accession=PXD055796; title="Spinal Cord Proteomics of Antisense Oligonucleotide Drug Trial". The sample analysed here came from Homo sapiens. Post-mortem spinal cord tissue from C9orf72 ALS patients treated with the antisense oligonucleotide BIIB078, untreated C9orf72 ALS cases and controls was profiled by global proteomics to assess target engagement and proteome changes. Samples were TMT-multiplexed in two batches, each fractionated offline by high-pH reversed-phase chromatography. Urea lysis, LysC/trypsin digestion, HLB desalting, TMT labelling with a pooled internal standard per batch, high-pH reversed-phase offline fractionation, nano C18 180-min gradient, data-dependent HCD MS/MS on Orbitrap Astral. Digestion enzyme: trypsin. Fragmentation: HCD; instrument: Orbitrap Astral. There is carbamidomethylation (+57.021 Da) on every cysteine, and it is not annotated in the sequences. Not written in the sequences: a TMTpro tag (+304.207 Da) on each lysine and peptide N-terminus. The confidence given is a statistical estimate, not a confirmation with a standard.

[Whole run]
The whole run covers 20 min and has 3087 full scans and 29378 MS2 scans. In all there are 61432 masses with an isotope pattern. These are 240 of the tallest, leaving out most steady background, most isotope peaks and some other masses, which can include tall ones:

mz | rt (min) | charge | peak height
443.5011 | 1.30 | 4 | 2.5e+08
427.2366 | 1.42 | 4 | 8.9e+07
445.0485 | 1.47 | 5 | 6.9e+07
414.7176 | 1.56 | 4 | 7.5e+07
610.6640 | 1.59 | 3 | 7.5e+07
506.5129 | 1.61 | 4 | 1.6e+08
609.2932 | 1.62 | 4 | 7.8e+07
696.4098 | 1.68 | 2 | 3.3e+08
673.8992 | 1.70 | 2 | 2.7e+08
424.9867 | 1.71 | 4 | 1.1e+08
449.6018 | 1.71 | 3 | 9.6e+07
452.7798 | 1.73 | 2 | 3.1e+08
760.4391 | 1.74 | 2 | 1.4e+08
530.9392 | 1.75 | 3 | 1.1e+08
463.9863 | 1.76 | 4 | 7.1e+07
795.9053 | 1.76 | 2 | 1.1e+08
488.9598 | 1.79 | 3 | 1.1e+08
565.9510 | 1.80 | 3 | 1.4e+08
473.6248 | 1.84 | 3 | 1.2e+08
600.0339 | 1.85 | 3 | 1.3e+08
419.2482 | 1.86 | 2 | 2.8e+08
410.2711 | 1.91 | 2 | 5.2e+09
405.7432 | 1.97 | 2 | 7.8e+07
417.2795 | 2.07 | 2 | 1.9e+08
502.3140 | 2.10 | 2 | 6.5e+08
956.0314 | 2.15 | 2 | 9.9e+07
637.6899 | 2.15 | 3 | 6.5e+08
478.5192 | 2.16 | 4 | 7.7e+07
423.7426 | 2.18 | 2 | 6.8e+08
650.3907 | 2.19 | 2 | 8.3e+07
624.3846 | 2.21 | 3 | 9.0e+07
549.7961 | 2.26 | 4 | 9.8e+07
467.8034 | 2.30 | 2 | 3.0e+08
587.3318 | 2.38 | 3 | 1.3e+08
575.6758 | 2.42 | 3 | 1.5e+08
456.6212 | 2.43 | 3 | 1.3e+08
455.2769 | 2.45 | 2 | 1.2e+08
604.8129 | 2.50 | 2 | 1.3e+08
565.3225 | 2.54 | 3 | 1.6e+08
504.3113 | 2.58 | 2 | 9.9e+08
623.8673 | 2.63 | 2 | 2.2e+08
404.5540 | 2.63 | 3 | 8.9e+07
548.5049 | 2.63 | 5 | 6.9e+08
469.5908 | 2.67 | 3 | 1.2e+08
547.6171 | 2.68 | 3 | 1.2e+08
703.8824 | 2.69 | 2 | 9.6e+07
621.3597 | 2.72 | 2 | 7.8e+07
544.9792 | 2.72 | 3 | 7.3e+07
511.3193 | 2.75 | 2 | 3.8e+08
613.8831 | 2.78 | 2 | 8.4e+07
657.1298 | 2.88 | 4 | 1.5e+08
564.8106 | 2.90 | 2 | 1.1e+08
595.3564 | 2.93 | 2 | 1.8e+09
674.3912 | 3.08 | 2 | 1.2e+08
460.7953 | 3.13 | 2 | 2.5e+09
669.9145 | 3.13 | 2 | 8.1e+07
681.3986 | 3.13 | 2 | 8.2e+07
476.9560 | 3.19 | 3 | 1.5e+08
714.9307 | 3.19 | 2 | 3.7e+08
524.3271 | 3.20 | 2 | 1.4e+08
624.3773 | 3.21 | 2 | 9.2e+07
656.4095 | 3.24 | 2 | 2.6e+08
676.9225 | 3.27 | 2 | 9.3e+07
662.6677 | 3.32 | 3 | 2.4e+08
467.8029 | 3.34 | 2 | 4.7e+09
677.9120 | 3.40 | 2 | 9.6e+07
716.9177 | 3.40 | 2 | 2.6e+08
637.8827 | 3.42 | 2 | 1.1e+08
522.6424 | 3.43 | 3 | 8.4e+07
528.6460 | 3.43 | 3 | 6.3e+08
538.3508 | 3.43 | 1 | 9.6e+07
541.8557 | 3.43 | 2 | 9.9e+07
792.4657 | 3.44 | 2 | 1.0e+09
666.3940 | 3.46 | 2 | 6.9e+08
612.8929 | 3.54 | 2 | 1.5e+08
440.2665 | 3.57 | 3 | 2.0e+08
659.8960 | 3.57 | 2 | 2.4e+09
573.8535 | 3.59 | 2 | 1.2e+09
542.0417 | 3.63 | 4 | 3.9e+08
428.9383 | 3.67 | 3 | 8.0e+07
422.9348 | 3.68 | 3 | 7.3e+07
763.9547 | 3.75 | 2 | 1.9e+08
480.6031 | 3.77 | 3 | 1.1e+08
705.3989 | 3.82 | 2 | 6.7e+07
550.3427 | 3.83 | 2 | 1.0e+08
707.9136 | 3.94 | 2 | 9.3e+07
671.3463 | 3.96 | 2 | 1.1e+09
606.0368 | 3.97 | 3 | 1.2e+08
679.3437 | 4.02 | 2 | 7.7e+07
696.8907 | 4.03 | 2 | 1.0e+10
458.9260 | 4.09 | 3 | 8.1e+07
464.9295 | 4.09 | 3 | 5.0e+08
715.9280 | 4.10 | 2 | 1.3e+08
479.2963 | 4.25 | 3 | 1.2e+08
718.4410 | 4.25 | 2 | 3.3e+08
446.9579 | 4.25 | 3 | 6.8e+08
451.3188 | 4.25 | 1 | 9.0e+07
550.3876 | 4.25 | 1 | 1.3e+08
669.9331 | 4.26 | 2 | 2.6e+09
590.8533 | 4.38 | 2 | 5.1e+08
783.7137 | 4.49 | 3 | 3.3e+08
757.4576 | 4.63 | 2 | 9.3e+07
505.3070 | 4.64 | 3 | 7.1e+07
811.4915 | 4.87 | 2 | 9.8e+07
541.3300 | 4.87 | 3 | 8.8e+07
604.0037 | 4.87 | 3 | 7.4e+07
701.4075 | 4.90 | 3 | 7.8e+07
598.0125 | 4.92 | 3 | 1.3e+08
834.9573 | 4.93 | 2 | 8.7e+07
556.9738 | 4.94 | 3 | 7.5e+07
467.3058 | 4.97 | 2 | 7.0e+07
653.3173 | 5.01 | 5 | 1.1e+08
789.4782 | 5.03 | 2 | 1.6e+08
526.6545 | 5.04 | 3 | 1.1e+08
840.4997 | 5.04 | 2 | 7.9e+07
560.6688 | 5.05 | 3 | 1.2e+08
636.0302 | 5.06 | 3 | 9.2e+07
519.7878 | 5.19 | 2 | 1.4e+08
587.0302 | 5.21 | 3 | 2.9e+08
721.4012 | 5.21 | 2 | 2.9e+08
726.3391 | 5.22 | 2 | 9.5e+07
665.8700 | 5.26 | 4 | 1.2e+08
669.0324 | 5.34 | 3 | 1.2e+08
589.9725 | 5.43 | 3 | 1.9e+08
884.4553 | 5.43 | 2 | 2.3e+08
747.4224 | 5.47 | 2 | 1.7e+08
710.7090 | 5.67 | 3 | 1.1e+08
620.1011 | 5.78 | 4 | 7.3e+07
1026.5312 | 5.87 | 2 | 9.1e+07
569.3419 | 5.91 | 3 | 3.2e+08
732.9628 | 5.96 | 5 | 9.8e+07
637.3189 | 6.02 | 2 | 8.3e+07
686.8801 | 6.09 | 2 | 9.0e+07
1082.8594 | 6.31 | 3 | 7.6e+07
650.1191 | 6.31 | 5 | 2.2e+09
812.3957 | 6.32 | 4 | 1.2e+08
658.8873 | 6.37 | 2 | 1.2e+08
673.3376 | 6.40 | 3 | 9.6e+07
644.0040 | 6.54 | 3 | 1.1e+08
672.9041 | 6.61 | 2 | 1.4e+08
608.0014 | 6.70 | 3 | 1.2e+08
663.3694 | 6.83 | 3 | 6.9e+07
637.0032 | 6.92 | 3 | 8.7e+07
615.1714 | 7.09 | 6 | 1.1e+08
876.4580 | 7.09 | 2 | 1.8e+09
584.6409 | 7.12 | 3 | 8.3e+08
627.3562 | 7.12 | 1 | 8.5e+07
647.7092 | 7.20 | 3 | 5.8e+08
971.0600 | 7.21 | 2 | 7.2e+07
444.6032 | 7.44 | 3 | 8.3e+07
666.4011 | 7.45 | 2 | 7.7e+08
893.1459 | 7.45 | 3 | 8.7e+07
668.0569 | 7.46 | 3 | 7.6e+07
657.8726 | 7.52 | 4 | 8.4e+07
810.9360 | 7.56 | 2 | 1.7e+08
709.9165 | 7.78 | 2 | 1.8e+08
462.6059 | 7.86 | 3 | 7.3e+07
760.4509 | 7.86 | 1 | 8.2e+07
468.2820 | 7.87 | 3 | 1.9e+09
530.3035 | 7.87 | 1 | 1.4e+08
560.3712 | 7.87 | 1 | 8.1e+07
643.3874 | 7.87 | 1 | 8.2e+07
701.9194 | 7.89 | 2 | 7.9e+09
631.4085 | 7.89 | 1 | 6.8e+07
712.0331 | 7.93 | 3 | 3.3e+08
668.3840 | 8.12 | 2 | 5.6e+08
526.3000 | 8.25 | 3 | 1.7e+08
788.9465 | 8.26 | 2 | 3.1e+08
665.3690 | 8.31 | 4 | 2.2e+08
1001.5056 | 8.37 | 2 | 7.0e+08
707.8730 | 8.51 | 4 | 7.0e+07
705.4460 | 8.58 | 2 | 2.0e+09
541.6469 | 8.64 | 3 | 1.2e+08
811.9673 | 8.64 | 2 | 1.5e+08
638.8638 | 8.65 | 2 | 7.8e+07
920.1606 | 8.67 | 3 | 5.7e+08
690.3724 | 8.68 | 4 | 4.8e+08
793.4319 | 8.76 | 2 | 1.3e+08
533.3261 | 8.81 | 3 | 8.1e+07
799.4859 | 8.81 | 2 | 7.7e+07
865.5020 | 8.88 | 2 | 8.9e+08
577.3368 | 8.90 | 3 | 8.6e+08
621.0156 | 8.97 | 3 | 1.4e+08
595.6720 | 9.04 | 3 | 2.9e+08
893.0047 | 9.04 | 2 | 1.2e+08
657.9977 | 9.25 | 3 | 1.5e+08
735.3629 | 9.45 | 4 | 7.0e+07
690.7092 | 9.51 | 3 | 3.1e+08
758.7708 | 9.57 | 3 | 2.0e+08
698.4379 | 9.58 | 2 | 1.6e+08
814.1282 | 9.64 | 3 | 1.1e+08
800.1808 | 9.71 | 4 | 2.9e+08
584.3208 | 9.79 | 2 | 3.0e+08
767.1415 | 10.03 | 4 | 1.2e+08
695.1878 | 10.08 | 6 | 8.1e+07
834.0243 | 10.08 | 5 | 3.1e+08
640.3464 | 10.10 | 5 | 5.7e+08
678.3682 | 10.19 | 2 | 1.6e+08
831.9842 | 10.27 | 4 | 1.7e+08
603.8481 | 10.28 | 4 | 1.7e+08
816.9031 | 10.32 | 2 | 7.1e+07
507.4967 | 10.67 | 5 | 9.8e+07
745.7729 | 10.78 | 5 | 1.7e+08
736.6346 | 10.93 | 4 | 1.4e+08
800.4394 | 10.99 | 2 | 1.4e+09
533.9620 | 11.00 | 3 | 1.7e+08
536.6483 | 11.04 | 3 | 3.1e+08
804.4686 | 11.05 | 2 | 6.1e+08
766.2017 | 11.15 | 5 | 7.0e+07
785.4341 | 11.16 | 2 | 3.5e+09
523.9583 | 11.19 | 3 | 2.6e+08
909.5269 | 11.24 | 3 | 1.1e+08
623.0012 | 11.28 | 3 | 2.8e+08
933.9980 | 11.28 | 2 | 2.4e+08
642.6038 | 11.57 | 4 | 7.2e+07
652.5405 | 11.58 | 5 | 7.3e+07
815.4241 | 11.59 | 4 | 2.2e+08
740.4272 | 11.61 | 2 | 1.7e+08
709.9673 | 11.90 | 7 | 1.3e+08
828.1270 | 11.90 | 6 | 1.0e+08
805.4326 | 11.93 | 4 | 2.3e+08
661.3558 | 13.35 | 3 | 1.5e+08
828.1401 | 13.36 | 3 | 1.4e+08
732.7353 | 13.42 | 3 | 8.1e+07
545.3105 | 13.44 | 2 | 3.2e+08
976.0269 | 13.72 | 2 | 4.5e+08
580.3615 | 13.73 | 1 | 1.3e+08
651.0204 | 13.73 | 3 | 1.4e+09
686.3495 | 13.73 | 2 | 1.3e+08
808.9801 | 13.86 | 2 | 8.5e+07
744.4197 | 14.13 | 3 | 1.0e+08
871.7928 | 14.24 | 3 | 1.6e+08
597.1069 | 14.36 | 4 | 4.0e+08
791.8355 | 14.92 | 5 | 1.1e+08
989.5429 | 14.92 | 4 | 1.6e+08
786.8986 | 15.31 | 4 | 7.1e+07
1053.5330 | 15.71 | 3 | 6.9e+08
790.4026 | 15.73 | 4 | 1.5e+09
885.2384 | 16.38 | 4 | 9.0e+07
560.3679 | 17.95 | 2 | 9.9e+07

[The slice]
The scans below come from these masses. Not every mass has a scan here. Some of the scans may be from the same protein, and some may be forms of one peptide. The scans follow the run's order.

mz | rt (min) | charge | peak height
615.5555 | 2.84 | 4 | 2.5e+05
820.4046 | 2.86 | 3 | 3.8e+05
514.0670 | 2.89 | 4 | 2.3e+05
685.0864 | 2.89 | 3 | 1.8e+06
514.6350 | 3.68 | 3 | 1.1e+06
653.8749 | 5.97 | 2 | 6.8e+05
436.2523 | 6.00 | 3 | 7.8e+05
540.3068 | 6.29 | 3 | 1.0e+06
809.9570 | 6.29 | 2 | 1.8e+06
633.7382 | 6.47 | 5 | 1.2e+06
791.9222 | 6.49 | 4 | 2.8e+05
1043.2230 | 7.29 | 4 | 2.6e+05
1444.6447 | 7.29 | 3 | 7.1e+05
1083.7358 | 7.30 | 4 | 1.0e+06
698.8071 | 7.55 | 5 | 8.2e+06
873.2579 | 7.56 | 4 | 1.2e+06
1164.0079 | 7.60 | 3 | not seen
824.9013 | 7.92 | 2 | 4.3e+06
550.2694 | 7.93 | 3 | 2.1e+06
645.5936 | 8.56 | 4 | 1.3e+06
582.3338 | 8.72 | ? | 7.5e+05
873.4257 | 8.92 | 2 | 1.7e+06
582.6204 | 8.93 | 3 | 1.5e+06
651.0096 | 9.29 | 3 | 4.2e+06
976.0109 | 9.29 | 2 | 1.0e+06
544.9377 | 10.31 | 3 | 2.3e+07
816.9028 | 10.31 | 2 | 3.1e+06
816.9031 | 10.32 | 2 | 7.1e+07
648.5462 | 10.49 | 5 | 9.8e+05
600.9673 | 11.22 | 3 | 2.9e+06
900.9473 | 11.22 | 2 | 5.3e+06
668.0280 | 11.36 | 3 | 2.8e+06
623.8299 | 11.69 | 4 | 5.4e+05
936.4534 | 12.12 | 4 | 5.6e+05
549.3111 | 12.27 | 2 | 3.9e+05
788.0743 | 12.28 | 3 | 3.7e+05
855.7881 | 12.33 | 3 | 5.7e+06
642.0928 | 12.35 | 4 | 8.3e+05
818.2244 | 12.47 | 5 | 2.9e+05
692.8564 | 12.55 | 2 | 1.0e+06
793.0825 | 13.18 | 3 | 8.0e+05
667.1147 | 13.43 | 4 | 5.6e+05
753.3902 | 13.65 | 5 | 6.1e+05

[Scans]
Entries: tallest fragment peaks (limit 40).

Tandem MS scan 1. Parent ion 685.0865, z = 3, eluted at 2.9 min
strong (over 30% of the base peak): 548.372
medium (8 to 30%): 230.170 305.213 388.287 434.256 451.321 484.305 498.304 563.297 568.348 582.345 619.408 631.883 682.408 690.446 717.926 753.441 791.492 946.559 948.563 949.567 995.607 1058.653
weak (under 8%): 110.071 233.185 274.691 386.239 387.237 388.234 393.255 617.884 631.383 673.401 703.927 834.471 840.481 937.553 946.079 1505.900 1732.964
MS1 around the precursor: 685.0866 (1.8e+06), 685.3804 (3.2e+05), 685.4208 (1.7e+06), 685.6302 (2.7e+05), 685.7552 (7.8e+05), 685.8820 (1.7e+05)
Matched peaks: y1 at 451.321 | y2 at 548.372 | y2^2 at 274.691 | y3 at 619.408 | y4 at 690.446 | y5 at 791.492 | y8 at 1058.653 | b1 at 434.256 | b2 at 563.297 | b3 at 995.607 | b3^2 at 498.304 | b5^2 at 582.345 | b6^2 at 631.883 | b7^2 at 682.408 | b8^2 at 717.926 | b9 at 1505.900 | b9^2 at 753.441 | b7-H2O^2 at 673.401 | intact tag at 305.213
Call: EEKPAVTAAPK
Match probability: 99%
Alternatives: none in contention
Protein: Alpha-crystallin B chain (CRYAB, P02511)

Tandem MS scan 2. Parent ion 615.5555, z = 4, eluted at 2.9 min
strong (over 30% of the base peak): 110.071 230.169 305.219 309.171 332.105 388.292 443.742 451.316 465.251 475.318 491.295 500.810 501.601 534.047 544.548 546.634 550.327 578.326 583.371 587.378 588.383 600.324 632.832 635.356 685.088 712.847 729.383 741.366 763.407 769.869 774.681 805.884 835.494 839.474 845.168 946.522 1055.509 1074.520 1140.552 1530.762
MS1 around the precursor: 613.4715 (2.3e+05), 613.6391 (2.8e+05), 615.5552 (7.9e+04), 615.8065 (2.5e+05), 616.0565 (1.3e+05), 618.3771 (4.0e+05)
Matched peaks: y1 at 451.316 | y2 at 588.383 | y5 at 946.522 | y8^2 at 632.832 | y9^2 at 712.847 | y10^2 at 741.366 | y11^2 at 769.869 | b1 at 491.295 | b2 at 578.326 | b3 at 635.356 | b4 at 763.407 | y5-NH3^2 at 465.251 | a2 at 550.327 | internal CGN at 332.105 | Imm-H at 110.071
Call: WSGQSAGGCGNFQETHK
Match probability: 99%
Alternatives: none in contention
Protein: Calpain-7 (CAPN7, Q9Y6W3)

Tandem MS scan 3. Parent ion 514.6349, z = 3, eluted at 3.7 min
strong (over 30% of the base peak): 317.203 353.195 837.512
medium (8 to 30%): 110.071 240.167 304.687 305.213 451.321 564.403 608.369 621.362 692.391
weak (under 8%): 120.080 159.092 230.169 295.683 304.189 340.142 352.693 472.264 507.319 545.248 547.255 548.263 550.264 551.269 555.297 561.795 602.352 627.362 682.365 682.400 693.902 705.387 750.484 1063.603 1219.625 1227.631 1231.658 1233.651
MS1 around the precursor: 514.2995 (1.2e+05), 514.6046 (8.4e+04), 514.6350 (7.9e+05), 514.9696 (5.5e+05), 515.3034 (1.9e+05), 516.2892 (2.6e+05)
Matched peaks: none
Call: no peptide assigned

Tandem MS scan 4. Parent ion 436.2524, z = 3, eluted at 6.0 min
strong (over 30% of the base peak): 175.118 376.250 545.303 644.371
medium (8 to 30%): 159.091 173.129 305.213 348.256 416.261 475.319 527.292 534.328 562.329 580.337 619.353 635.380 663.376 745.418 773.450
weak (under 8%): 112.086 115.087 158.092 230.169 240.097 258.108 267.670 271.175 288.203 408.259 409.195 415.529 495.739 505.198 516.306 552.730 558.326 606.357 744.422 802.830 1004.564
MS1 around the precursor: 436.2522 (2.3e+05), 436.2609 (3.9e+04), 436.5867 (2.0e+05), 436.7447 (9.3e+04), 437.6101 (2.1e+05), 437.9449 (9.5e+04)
Matched peaks: y1 at 175.118 | y2 at 288.203 | y3 at 416.261 | y4 at 545.303 | y5 at 644.371 | y6 at 745.418 | b1 at 376.250 | b2 at 562.329 | b3 at 663.376 | y1-NH3 at 158.092 | y2-NH3 at 271.175 | y4-H2O at 527.292 | a1 at 348.256 | a3 at 635.380 | internal EQ-H2O at 240.097 | internal EQ at 258.108 | Imm-R-NH3 at 112.086 | Imm-W at 159.091 | intact tag at 305.213
Call: AWTVEQLR
Match probability: 99%
Alternatives: none in contention
Protein: Peptidyl-prolyl cis-trans isomerase FKBP3 (FKBP3, Q00688)

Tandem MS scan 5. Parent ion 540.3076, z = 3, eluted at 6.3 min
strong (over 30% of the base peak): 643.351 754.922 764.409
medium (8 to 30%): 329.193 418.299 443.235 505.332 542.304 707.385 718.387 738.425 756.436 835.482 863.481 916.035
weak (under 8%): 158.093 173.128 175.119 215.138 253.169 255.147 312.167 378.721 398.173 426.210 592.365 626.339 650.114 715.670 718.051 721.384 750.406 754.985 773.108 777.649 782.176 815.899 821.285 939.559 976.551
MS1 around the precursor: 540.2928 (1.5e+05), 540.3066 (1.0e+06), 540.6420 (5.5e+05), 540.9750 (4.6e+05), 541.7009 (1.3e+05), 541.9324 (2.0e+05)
Matched peaks: y1 at 175.119 | y3 at 329.193 | y4 at 443.235 | y5 at 542.304 | y6 at 643.351 | y7 at 756.436 | y7^2 at 378.721 | b1 at 418.299 | b2 at 505.332 | b3 at 592.365 | b4 at 707.385 | b5 at 764.409 | b6 at 863.481 | b7 at 976.551 | y1-NH3 at 158.093 | y2-NH3 at 255.147 | y3-NH3 at 312.167 | y4-NH3 at 426.210 | y7-H2O at 738.425 | a6 at 835.482 | internal LT at 215.138
Call: LSSDGVLTVNGPR
Match probability: 99%
Alternatives: none in contention
Protein: Alpha-crystallin B chain (CRYAB, P02511)

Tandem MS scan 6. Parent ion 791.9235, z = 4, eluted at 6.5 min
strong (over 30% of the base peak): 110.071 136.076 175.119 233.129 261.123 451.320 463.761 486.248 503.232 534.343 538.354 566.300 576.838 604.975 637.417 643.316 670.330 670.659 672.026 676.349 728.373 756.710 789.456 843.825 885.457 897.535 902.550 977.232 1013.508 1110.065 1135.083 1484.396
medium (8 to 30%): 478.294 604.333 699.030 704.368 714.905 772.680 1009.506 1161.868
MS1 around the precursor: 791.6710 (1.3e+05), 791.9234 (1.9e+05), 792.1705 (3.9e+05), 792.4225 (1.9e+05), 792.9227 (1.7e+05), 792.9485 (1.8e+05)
Matched peaks: y1 at 451.320 | y2 at 538.354 | y3 at 637.417 | y5 at 897.535 | b4 at 789.456 | b5^2 at 463.761 | b9^2 at 728.373 | b11^3 at 566.300 | b14^2 at 1013.508 | b16^3 at 756.710 | Imm-H at 110.071 | Imm-Y at 136.076
Call: LYHAHTYQHLQDVDIEPYVSK
Match probability: 90%
Alternatives: none in contention
Protein: C-Jun-amino-terminal kinase-interacting protein 4 (SPAG9, O60271)

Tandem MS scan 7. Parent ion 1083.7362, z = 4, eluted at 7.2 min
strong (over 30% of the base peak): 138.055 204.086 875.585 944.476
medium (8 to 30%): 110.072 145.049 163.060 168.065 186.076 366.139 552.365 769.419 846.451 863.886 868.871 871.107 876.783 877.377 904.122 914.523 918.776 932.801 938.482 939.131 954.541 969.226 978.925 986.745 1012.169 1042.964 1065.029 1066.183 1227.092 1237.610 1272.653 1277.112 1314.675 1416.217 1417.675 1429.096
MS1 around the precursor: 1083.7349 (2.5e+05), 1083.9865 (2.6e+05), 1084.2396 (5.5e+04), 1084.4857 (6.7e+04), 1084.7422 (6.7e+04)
Matched peaks: none
Call: no reliable match

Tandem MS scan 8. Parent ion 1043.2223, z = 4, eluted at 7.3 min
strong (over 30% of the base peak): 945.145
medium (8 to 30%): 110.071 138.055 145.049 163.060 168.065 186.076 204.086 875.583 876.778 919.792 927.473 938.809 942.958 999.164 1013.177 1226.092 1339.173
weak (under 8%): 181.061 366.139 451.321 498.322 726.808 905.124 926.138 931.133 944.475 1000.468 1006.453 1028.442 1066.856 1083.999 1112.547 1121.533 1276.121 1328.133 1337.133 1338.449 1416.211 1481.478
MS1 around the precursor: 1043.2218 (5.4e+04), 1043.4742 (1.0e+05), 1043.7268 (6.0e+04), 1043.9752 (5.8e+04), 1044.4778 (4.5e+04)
Matched peaks: none
Call: no reliable match

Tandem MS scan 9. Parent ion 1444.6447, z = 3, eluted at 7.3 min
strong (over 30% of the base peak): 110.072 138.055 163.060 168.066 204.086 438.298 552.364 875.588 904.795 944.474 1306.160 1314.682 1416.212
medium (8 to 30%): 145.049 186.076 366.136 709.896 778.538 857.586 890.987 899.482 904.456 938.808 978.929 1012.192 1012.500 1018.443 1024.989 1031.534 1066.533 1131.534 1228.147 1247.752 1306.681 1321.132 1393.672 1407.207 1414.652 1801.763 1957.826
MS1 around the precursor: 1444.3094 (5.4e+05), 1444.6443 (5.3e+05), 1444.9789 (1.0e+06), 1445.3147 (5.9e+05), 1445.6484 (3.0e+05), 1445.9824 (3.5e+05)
Matched peaks: y2 at 552.364 | y4 at 778.538 | y5 at 875.588 | y5^2 at 438.298 | y10^2 at 709.896 | y5-H2O at 857.586 | HexNAc fragment at 138.055 | HexNAc-2H2O at 168.066 | HexNAc-H2O at 186.076 | HexNAc at 204.086 | HexHexNAc at 366.136 | Y1^3 at 944.474 | Y0^2 at 1314.682 | Y1^2 at 1416.212 | Imm-H at 110.072
Call: CNMIN[Glycan:HexNAc2Hex8]GTDGDSFHPLITK selected as M+1
Match probability: 90%
Alternatives: none in contention
Protein: Lysosome membrane protein 2 (SCARB2, Q14108)

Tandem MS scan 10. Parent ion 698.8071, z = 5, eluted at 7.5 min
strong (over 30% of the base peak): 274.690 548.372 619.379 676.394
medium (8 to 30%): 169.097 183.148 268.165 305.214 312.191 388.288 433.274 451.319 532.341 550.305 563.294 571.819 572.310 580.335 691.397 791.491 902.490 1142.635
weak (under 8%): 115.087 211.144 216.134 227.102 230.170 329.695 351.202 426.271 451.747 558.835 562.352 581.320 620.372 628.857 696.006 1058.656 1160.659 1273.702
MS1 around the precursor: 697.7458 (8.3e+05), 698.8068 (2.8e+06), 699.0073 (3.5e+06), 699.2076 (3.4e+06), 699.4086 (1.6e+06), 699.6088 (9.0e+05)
Matched peaks: y1 at 451.319 | y2 at 548.372 | y2^2 at 274.690 | y5 at 791.491 | y8 at 1058.656 | b1 at 433.274 | b2 at 532.341 | b3 at 619.379 | b4 at 676.394 | b6 at 902.490 | internal PA at 169.097 | internal IP-CO at 183.148 | internal IP at 211.144 | internal PE at 227.102 | internal PAV at 268.165 | internal TIP at 312.191 | internal EK at 562.352 | internal EEK at 691.397 | intact tag at 305.214
Call: QVSGPERTIPITREEKPAVTAAPK selected as M+2
Match probability: 90%
Alternatives: none in contention
Protein: Alpha-crystallin B chain (CRYAB, P02511)

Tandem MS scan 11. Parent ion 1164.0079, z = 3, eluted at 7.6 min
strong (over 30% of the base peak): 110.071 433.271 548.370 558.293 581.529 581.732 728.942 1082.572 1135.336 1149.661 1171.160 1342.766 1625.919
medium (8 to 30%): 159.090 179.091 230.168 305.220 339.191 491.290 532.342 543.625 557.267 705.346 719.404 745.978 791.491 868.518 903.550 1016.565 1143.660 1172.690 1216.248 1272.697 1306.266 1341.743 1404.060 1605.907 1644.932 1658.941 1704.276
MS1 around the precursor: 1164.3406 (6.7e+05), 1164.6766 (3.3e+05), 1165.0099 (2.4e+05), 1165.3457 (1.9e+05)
Matched peaks: y2 at 548.370 | y5 at 791.491 | y9^2 at 745.978 | b1 at 433.271 | b2 at 532.342
Call: QVSGPERTIPITREEKPAVTAAPK selected as M+2
Match probability: 60%
Alternatives: none in contention
Protein: Alpha-crystallin B chain (CRYAB, P02511), if the peptide is right

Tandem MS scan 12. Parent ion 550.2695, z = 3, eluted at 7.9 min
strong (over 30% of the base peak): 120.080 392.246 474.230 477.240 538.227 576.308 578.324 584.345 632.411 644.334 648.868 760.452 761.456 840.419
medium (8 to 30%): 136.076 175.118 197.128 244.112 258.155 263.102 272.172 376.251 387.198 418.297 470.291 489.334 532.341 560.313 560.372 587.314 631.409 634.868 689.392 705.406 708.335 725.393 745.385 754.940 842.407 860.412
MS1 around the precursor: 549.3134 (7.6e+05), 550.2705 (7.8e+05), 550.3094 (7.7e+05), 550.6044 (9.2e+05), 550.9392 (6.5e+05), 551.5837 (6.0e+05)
Matched peaks: y1 at 175.118 | y4 at 538.227 | y6 at 708.335 | b1 at 392.246 | b2 at 578.324 | b3 at 725.393 | b4 at 840.419 | y2-CH4SO at 258.155 | y3-CH4SO at 387.198 | y4-CH4SO at 474.230 | y5-CH4SO at 587.314 | y6-CH4SO at 644.334 | y7-CH4SO at 745.385 | y8-CH4SO at 860.412 | b2-H2O at 560.313 | Imm-F at 120.080
Call: SWFDTGLSEM[Oxidation]R
Match probability: 99%
Alternatives: none in contention
Protein: Alpha-crystallin B chain (CRYAB, P02511)

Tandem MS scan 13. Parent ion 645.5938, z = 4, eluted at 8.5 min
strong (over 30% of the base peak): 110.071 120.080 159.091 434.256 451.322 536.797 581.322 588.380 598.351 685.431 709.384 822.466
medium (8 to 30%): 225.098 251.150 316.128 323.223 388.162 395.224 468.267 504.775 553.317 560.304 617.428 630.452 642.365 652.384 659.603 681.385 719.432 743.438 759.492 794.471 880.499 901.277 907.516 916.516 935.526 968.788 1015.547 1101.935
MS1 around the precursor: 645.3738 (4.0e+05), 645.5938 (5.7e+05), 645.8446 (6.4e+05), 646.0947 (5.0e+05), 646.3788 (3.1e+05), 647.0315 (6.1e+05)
Matched peaks: y1 at 451.322 | y2 at 588.380 | y3 at 685.431 | y5 at 935.526 | y5^2 at 468.267 | y6^2 at 536.797 | b1 at 434.256 | b2 at 581.322 | b3 at 709.384 | b4 at 822.466 | a3 at 681.385 | a4 at 794.471 | internal HS at 225.098 | internal LH at 251.150 | internal WE at 316.128 | internal HSY at 388.162 | Imm-H at 110.071 | Imm-F at 120.080 | Imm-W at 159.091
Call: EFQLWEEQLHSYPHK
Match probability: 99%
Alternatives: none in contention
Protein: YLP motif-containing protein 1 (YLPM1, P49750)

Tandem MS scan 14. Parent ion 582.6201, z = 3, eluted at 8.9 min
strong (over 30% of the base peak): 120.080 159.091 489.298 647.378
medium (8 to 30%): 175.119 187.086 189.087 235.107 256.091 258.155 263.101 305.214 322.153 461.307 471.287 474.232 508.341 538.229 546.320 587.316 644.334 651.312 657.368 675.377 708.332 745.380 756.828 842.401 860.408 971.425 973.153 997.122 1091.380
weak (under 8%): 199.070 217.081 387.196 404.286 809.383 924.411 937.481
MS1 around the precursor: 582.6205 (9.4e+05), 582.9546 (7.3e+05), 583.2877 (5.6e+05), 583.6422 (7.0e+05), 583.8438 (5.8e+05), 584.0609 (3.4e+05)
Relative to scan 12, this peptide measures about 97.05 Da heavier. The peaks in common include that scan's y1, y4 and y6. Moved by the same mass: that scan's b1 to 489.298 (b2 here), b2 to 675.377 (b3 here), b4 to 937.481 (b5 here).
Matched peaks: y1 at 175.119 | y2 at 322.153 | y4 at 538.229 | y5 at 651.312 | y6 at 708.332 | y7 at 809.383 | y8 at 924.411 | b2 at 489.298 | b3 at 675.377 | b5 at 937.481 | y2-CH4SO at 258.155 | y3-CH4SO at 387.196 | y4-CH4SO at 474.232 | y5-CH4SO at 587.316 | y6-CH4SO at 644.334 | y7-CH4SO at 745.380 | y8-CH4SO at 860.408 | b2-H2O at 471.287 | b3-H2O at 657.368 | a2 at 461.307 | a3 at 647.378 | internal DT-CO at 189.087 | internal DT-H2O at 199.070 | internal DT at 217.081 | internal FD-CO at 235.107 | internal FD at 263.101 | Imm-F at 120.080 | Imm-W at 159.091 | intact tag at 305.214
Call: PSWFDTGLSEM[Oxidation]R
Match probability: 99%
Alternatives: none in contention
Protein: Alpha-crystallin B chain (CRYAB, P02511)

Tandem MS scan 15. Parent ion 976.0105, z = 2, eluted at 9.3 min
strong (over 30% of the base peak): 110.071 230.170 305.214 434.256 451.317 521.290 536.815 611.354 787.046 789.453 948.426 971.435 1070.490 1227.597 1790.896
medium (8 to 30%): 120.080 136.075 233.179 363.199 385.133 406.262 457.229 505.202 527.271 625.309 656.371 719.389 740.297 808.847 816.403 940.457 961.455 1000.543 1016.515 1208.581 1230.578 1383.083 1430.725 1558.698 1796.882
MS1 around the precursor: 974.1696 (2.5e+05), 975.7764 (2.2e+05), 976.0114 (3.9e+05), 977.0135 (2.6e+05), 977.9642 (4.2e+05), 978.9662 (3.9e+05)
Matched peaks: y1 at 451.317 | y2 at 611.354 | y5 at 1000.543 | y9 at 1430.725 | b1 at 434.256 | b2 at 521.290 | b4 at 719.389 | b8 at 1227.597 | a1 at 406.262 | Imm-F at 120.080 | intact tag at 305.214
Call: ESPTMTEFLCK
Match probability: 99%
Alternatives: none in contention
Protein: 1-acyl-sn-glycerol-3-phosphate acyltransferase epsilon (AGPAT5, Q9NUQ2)

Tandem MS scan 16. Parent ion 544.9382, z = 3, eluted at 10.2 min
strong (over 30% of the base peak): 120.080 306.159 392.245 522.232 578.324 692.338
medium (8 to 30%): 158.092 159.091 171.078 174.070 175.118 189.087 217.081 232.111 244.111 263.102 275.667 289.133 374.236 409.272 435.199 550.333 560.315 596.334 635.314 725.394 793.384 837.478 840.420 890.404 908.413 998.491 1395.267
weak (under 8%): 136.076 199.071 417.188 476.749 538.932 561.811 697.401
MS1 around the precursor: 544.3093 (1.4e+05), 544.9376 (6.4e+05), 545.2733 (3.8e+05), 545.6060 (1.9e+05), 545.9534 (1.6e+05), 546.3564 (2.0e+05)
Against scan 12, the neutral mass is about 15.99 Da lighter. Shared peaks include scan 12's b1, b2, b3, b4 and y1. Shifted by that mass: that scan's y4 to 522.232, y6 to 692.338.
Matched peaks: y1 at 175.118 | y2 at 306.159 | y3 at 435.199 | y4 at 522.232 | y5 at 635.314 | y6 at 692.338 | y7 at 793.384 | y8 at 908.413 | b1 at 392.245 | b2 at 578.324 | b3 at 725.394 | b4 at 840.420 | b6 at 998.491 | y1-NH3 at 158.092 | y2-NH3 at 289.133 | y3-H2O at 417.188 | y8-H2O at 890.404 | b2-H2O at 560.315 | a2 at 550.333 | a3 at 697.401 | precursor-H2O^3 at 538.932 | internal DT-CO at 189.087 | internal DT-H2O at 199.071 | internal DT at 217.081 | internal FD at 263.102 | Imm-F at 120.080 | Imm-W at 159.091
Call: SWFDTGLSEMR
Match probability: 99%
Alternatives: none in contention
Protein: Alpha-crystallin B chain (CRYAB, P02511)

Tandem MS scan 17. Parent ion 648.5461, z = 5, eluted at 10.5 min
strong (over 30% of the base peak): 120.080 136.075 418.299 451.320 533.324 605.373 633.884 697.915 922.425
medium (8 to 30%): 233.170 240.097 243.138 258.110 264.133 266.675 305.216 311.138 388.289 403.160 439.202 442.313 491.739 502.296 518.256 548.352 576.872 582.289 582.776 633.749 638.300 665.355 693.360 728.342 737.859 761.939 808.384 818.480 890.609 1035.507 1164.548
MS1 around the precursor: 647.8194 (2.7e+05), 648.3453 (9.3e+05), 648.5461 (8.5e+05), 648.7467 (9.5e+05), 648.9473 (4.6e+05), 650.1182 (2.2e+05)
Matched peaks: y1 at 451.320 | y2^2 at 442.313 | y4^2 at 548.352 | y5^2 at 576.872 | y6^2 at 605.373 | y7^2 at 633.884 | y8^2 at 697.915 | y9^2 at 761.939 | y10^2 at 818.480 | b1 at 418.299 | b2 at 533.324 | b3 at 693.360 | b4 at 808.384 | b5 at 922.425 | b6 at 1035.507 | b7 at 1164.548 | a3 at 665.355 | internal EQ-H2O at 240.097 | internal EQ at 258.110 | internal YF at 311.138 | Imm-F at 120.080 | Imm-Y at 136.075 | intact tag at 305.216
Call: IDCDNLEQYFIQQGGGPDKK selected as M+1
Match probability: 99%
Alternatives: none in contention
Protein: ATP-dependent RNA helicase DDX1 (DDX1, Q92499)

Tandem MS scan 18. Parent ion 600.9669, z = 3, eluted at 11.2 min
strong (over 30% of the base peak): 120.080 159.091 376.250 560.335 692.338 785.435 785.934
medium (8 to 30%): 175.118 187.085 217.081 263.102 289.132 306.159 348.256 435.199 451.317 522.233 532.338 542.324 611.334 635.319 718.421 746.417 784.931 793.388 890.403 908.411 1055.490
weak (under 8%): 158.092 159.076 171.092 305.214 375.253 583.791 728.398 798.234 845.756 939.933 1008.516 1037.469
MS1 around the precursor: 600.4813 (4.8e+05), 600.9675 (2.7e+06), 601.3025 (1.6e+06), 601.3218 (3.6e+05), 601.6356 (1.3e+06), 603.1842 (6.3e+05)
Compared with scan 16, this peptide measures about 168.09 Da heavier. The peaks in common include scan 16's y1, y2, y3, y4, y5, y6, y7 and y8. Moved by the same mass: scan 16's b1 to 560.335 (b3 here), b2 to 746.417 (b4 here), b4 to 1008.516 (b6 here).
Matched peaks: y1 at 175.118 | y2 at 306.159 | y3 at 435.199 | y4 at 522.233 | y5 at 635.319 | y6 at 692.338 | y7 at 793.388 | y8 at 908.411 | y9 at 1055.490 | b1 at 376.250 | b3 at 560.335 | b4 at 746.417 | b6 at 1008.516 | y1-NH3 at 158.092 | y2-NH3 at 289.132 | y8-H2O at 890.403 | y9-H2O at 1037.469 | b3-H2O at 542.324 | b4-H2O at 728.398 | a1 at 348.256 | a3 at 532.338 | a4 at 718.421 | internal TG at 159.076 | internal DT at 217.081 | internal FD at 263.102 | Imm-F at 120.080 | Imm-W at 159.091 | intact tag at 305.214
Call: APSWFDTGLSEMR
Match probability: 99%
Alternatives: none in contention
Protein: Alpha-crystallin B chain (CRYAB, P02511)

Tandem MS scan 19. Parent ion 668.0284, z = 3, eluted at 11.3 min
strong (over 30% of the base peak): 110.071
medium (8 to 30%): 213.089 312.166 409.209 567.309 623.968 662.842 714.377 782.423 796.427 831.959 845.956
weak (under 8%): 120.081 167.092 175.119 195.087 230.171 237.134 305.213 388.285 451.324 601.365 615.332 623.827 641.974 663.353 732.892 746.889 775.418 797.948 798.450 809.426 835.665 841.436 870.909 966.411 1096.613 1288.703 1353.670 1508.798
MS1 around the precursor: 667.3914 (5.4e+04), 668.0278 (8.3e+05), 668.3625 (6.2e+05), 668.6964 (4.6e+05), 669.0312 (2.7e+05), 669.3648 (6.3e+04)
Matched peaks: y3 at 312.166 | y12 at 1288.703 | b2 at 567.309 | b3 at 714.377 | b8^2 at 662.842 | b10^2 at 746.889 | b11^2 at 796.427 | b12^2 at 845.956 | internal HG-CO at 167.092 | internal HG at 195.087 | internal VH at 237.134 | Imm-H at 110.071 | Imm-F at 120.081 | intact tag at 305.213
Call: FDFPDELRPAVVHGV
Match probability: 75%
Alternatives: none in contention
Protein: Myelin-associated glycoprotein (MAG, P20916), if the peptide is right

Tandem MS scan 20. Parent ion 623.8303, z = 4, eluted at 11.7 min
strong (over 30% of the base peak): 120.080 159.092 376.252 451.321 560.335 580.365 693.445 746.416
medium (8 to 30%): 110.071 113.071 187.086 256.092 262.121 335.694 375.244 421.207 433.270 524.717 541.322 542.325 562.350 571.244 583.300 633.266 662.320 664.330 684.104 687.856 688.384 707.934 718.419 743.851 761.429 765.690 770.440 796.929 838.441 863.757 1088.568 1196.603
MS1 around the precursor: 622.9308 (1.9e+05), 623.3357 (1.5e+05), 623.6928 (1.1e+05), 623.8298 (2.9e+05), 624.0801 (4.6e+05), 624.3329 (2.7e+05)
Matched peaks: y1 at 451.321 | y2 at 580.365 | y3 at 693.445 | b1 at 376.252 | b3 at 560.335 | b4 at 746.416 | y2-H2O at 562.350 | b3-H2O at 542.325 | a4 at 718.419 | internal PSWFD at 633.266 | Imm-F at 120.080 | Imm-W at 159.092
Call: APSWFDTGLSEM[Oxidation]RLEK selected as M+1
Match probability: 65%
Alternatives: none in contention
Protein: Alpha-crystallin B chain (CRYAB, P02511), if the peptide is right

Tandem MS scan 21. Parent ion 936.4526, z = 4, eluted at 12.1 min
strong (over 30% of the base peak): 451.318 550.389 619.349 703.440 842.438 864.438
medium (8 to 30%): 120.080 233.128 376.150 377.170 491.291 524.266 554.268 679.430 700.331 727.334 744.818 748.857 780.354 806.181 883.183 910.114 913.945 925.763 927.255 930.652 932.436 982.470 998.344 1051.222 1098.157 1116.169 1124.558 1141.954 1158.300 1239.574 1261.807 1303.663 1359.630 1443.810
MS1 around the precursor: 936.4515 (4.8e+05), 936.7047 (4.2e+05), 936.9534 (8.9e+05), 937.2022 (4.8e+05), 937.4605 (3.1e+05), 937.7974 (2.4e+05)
Matched peaks: y1 at 451.318 | y2 at 550.389 | y3 at 679.430 | y24^4 at 748.857 | b1 at 491.291 | b2 at 619.349 | b4 at 864.438 | b6 at 1124.558 | b7 at 1239.574 | internal PYD at 376.150 | Imm-F at 120.080
Call: WQMNPYDRGSAFAIGSDGLCCQ[Deamidated]SREVK selected as M+1
Match probability: 55%
Alternatives: WQMNPYDRGSAFAIGSDGLCCQSREVK selected as M+2 (30%)
Protein: ATP-dependent RNA helicase DDX1 (DDX1, Q92499)

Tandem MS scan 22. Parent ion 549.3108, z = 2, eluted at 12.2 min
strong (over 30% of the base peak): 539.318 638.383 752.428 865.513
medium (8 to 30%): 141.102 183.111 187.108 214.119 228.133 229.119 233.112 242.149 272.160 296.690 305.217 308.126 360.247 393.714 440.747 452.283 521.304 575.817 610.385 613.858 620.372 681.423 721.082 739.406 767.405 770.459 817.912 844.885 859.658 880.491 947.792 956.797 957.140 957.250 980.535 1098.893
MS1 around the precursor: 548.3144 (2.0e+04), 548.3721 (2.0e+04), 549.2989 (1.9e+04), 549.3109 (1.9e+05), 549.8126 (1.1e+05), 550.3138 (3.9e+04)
Matched peaks: y2 at 233.112 | b1 at 452.283 | b2 at 539.318 | b3 at 638.383 | b4 at 752.428 | b5 at 865.513 | b6 at 980.535 | b2-H2O at 521.304 | b3-H2O at 620.372 | a3 at 610.385 | internal SV at 187.108 | internal VN at 214.119 | internal NL at 228.133 | internal LD at 229.119 | intact tag at 305.217
Call: FSVNLDV
Match probability: 99%
Alternatives: none in contention
Protein: Alpha-crystallin B chain (CRYAB, P02511)

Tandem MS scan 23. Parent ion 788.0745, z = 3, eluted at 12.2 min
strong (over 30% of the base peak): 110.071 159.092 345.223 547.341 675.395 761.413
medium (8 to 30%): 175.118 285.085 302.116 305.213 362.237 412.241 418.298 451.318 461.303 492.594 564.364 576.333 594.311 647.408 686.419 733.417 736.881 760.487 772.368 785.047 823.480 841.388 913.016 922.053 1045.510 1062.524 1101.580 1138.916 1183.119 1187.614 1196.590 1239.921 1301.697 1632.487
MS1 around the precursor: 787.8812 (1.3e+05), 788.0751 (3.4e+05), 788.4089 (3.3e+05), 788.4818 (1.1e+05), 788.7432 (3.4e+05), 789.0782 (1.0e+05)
Matched peaks: y1 at 175.118 | y3 at 345.223 | y6 at 686.419 | y7 at 823.480 | y7^2 at 412.241 | y10 at 1187.614 | y10^2 at 594.311 | b1 at 362.237 | b2 at 461.303 | b3 at 576.333 | b5 at 761.413 | b7 at 1062.524 | a5 at 733.417 | Imm-H at 110.071 | Imm-W at 159.092 | intact tag at 305.213
Call: GVDGQWDLSNYHLLDLGR
Match probability: 99%
Alternatives: none in contention
Protein: C-Jun-amino-terminal kinase-interacting protein 4 (SPAG9, O60271)

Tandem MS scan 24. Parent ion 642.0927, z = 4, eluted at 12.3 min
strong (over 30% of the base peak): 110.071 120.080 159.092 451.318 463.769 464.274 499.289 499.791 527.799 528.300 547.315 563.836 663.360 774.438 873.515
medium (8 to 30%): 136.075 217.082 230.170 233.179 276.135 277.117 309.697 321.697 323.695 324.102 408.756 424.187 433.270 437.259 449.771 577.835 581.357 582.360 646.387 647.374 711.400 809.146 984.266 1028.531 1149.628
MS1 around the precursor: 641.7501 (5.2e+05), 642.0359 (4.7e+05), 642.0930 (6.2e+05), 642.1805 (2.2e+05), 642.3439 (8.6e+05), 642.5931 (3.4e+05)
Matched peaks: y1 at 451.318 | y2 at 582.360 | y3 at 711.400 | y6 at 1028.531 | b1 at 433.270 | b2 at 547.315 | b3 at 646.387 | b4 at 774.438 | b5 at 873.515 | b7 at 1149.628 | internal FEF at 424.187 | Imm-F at 120.080
Call: QNVQVFEFQLTSEEMK
Match probability: 99%
Alternatives: none in contention
Protein: Aldo-keto reductase family 1 member C1 (AKR1C1, Q04828) (or a close relative)

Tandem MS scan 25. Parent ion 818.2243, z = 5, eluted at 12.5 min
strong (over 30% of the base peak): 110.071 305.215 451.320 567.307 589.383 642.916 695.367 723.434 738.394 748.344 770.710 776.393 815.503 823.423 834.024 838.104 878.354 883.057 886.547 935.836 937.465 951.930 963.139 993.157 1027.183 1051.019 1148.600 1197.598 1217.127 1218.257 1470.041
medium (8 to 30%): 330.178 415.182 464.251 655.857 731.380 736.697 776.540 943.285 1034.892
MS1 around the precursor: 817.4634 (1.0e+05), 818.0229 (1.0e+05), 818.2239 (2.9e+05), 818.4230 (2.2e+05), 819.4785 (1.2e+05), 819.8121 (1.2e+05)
Matched peaks: y1 at 451.320 | y5 at 815.503 | y6 at 886.547 | y12^2 at 776.393 | y23^3 at 1034.892 | b2 at 567.307 | b3 at 695.367 | b4 at 823.423 | internal GELD at 415.182 | Imm-H at 110.071 | intact tag at 305.215
Call: FDQQCGELDVYKVETIGDAYCVAGGLHK selected as M+2
Match probability: 90%
Alternatives: none in contention
Protein: Guanylate cyclase soluble subunit alpha-1 (GUCY1A1, Q02108)

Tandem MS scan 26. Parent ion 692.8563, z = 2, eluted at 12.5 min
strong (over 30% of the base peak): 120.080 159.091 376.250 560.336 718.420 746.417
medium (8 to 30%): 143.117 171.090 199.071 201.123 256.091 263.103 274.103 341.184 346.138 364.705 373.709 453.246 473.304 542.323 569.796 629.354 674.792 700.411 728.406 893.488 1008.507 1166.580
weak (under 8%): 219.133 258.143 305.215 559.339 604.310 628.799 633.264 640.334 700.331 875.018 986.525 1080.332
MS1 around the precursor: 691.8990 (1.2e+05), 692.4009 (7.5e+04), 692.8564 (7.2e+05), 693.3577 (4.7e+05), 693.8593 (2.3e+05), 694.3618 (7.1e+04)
Relative to scan 18, this peptide measures about 416.18 Da lighter. The peaks in common include that scan's b1, b3, b4 and b6. Moved by the same mass: that scan's y5 to 219.133 (y2 here).
Matched peaks: y2 at 219.133 | b1 at 376.250 | b2 at 473.304 | b3 at 560.336 | b4 at 746.417 | b5 at 893.488 | b6 at 1008.507 | b8 at 1166.580 | y2-H2O at 201.123 | y3-H2O at 258.143 | b3-H2O at 542.323 | b4-H2O at 728.406 | a4 at 718.420 | internal DTG-H2O at 256.091 | internal FD at 263.103 | internal DTG at 274.103 | internal PSWFD at 633.264 | Imm-F at 120.080 | Imm-W at 159.091 | intact tag at 305.215
Call: APSWFDTGLS
Match probability: 99%
Alternatives: none in contention
Protein: Alpha-crystallin B chain (CRYAB, P02511)

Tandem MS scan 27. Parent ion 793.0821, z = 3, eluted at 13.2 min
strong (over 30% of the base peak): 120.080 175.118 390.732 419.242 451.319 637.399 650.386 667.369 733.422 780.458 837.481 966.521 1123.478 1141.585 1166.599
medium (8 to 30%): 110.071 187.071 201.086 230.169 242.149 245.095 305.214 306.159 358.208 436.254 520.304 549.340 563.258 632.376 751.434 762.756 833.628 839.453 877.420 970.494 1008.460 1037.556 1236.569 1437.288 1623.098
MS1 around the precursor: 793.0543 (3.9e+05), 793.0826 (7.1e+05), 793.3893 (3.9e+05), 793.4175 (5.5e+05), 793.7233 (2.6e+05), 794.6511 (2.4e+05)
Matched peaks: y1 at 451.319 | y2 at 637.399 | y4 at 839.453 | y5 at 970.494 | b2 at 520.304 | b3 at 667.369 | b4 at 780.458 | b5 at 837.481 | b6 at 966.521 | b7 at 1037.556 | b8 at 1166.599 | internal GE at 187.071 | internal EA at 201.086 | internal IQ at 242.149 | Imm-F at 120.080 | intact tag at 305.214
Call: NTFLGEAEIQMDSWK
Match probability: 99%
Alternatives: none in contention
Protein: Synaptotagmin-like protein 4 (SYTL4, Q96C24)

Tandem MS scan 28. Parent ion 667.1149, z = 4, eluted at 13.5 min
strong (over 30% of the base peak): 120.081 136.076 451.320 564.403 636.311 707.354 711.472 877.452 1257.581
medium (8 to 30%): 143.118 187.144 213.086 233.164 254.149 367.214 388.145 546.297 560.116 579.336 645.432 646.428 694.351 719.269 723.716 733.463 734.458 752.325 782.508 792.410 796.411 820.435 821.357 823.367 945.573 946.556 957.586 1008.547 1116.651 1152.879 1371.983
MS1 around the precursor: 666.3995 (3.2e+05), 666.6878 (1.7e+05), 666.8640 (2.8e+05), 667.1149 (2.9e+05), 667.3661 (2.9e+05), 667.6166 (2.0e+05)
Matched peaks: y1 at 451.320 | y2 at 564.403 | y3 at 711.472 | y4 at 782.508 | y5 at 945.573 | b3 at 636.311 | b4 at 707.354 | b5 at 820.435 | b6 at 877.452 | internal TDNG at 388.145 | Imm-F at 120.081 | Imm-Y at 136.076
Call: SEDALGLTITDNGAGYAFIK selected as M+1
Match probability: 90%
Alternatives: none in contention
Protein: PDZ domain-containing protein GIPC1 (GIPC1, O14908)

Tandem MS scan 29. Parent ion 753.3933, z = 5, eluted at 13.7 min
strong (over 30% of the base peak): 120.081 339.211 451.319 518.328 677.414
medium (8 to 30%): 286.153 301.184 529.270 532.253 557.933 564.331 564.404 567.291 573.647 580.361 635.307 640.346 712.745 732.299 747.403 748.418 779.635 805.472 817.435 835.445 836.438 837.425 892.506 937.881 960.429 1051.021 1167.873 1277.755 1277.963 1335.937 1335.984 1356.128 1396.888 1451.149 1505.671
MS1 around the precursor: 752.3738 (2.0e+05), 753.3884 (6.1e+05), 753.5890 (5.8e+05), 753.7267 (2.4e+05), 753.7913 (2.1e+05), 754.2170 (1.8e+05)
Matched peaks: y1 at 451.319 | y2 at 580.361 | y3 at 677.414 | y3^2 at 339.211 | y5 at 805.472 | y6 at 892.506 | b2 at 518.328 | b4 at 748.418 | b5 at 835.445 | y11-NH3^2 at 747.403 | b5-H2O at 817.435 | Imm-F at 120.081
Call: NVTESPSFSAGDNPPVLFSSDFRISGAPEK selected as M+2
Match probability: 90%
Alternatives: none in contention
Protein: Myelin-associated glycoprotein (MAG, P20916)

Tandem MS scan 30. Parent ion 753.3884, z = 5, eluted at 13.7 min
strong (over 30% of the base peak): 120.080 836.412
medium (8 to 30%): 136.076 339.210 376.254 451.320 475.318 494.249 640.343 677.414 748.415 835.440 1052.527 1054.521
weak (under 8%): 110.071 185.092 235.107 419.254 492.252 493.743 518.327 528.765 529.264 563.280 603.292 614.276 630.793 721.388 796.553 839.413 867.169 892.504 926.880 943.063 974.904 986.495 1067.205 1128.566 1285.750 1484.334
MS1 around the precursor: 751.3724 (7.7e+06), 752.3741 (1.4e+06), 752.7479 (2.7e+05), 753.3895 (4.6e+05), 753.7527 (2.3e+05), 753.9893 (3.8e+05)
Matched peaks: y1 at 451.320 | y3 at 677.414 | y3^2 at 339.210 | y6 at 892.504 | b1 at 419.254 | b2 at 518.327 | b4 at 748.415 | b5 at 835.440 | internal SP at 185.092 | internal SF at 235.107 | Imm-F at 120.080
Call: NVTESPSFSAGDN[Deamidated]PPVLFSSDFRISGAPEK selected as M+1
Match probability: 60%
Alternatives: none in contention
Protein: Myelin-associated glycoprotein (MAG, P20916), if the peptide is right

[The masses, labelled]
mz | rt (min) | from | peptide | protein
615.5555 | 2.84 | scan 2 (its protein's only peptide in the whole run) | WSGQSAGGCGNFQETHK | CAPN7 (rests on one peptide)
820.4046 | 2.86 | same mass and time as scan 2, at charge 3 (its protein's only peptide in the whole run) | WSGQSAGGCGNFQETHK | CAPN7 (rests on one peptide)
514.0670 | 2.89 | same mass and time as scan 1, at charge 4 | EEKPAVTAAPK | CRYAB
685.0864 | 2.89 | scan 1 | EEKPAVTAAPK | CRYAB
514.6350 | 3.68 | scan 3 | unlabelled | -
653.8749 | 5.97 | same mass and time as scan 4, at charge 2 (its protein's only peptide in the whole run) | AWTVEQLR | FKBP3 (rests on one peptide)
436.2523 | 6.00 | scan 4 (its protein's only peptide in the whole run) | AWTVEQLR | FKBP3 (rests on one peptide)
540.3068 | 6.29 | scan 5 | LSSDGVLTVNGPR | CRYAB
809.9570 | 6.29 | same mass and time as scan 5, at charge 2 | LSSDGVLTVNGPR | CRYAB
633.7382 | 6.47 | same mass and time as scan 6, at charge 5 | LYHAHTYQHLQDVDIEPYVSK | SPAG9
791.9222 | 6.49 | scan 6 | LYHAHTYQHLQDVDIEPYVSK | SPAG9
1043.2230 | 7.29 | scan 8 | unlabelled | -
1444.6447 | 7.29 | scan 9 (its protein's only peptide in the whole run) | CNMIN[Glycan:HexNAc2Hex8]GTDGDSFHPLITK selected as M+1 | SCARB2 (rests on one peptide)
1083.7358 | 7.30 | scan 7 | unlabelled | -
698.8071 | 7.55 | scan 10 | QVSGPERTIPITREEKPAVTAAPK selected as M+2 | CRYAB
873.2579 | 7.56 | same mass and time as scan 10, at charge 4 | QVSGPERTIPITREEKPAVTAAPK selected as M+2 | CRYAB
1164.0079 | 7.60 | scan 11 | QVSGPERTIPITREEKPAVTAAPK selected as M+2 (uncertain) | CRYAB, if the peptide is right
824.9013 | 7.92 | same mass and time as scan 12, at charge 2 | SWFDTGLSEM[Oxidation]R | CRYAB
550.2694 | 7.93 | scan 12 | SWFDTGLSEM[Oxidation]R | CRYAB
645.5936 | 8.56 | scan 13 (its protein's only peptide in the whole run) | EFQLWEEQLHSYPHK | YLPM1 (rests on one peptide)
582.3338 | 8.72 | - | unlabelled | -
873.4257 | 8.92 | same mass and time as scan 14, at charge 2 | PSWFDTGLSEM[Oxidation]R | CRYAB
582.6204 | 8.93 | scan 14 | PSWFDTGLSEM[Oxidation]R | CRYAB
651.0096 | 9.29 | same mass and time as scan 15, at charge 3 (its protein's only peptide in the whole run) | ESPTMTEFLCK | AGPAT5 (rests on one peptide)
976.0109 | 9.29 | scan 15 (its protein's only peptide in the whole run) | ESPTMTEFLCK | AGPAT5 (rests on one peptide)
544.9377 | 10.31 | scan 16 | SWFDTGLSEMR | CRYAB
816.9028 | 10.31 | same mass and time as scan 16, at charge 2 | SWFDTGLSEMR | CRYAB
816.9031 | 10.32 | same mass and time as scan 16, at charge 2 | SWFDTGLSEMR | CRYAB
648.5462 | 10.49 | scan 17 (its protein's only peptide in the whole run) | IDCDNLEQYFIQQGGGPDKK selected as M+1 | DDX1 (rests on one peptide)
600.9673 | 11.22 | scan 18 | APSWFDTGLSEMR | CRYAB
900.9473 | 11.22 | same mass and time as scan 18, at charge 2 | APSWFDTGLSEMR | CRYAB
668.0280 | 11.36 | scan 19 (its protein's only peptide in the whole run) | FDFPDELRPAVVHGV (uncertain) | MAG, if the peptide is right (rests on one peptide)
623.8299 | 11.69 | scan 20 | APSWFDTGLSEM[Oxidation]RLEK selected as M+1 (uncertain) | CRYAB, if the peptide is right
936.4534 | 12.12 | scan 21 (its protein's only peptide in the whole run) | WQMNPYDRGSAFAIGSDGLCCQ[Deamidated]SREVK selected as M+1 (uncertain) | DDX1 (rests on one peptide)
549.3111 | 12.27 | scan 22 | FSVNLDV | CRYAB
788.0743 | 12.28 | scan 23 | GVDGQWDLSNYHLLDLGR | SPAG9
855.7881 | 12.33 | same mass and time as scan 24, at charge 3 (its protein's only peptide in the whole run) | QNVQVFEFQLTSEEMK | AKR1C1 (or a close relative) (rests on one peptide)
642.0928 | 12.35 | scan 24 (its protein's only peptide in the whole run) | QNVQVFEFQLTSEEMK | AKR1C1 (or a close relative) (rests on one peptide)
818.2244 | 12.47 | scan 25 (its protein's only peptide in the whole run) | FDQQCGELDVYKVETIGDAYCVAGGLHK selected as M+2 | GUCY1A1 (rests on one peptide)
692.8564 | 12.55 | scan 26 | APSWFDTGLS | CRYAB
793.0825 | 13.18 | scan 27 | NTFLGEAEIQMDSWK | SYTL4
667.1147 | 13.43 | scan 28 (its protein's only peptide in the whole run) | SEDALGLTITDNGAGYAFIK selected as M+1 | GIPC1 (rests on one peptide)
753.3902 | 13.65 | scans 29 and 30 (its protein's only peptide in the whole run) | NVTESPSFSAGDNPPVLFSSDFRISGAPEK selected as M+2 | MAG (rests on one peptide)

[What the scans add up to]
- Scans 1, 5, 10, 12, 14, 16, 18, 22 and 26: 8 peptides of Alpha-crystallin B chain (CRYAB, P02511). These scans cover residues 57-69, 75-81, 137-149 and 151-174 of its 175 residues. Scans 11 and 20 may belong here too.
- Scans 6 and 23: 2 peptides of C-Jun-amino-terminal kinase-interacting protein 4 (SPAG9, O60271). These scans cover residues 1028-1045 and 1114-1134 of its 1321 residues.
- Scans 17 and 21: 2 peptides of ATP-dependent RNA helicase DDX1 (DDX1, Q92499). These scans cover residues 91-117 and 517-536 of its 740 residues.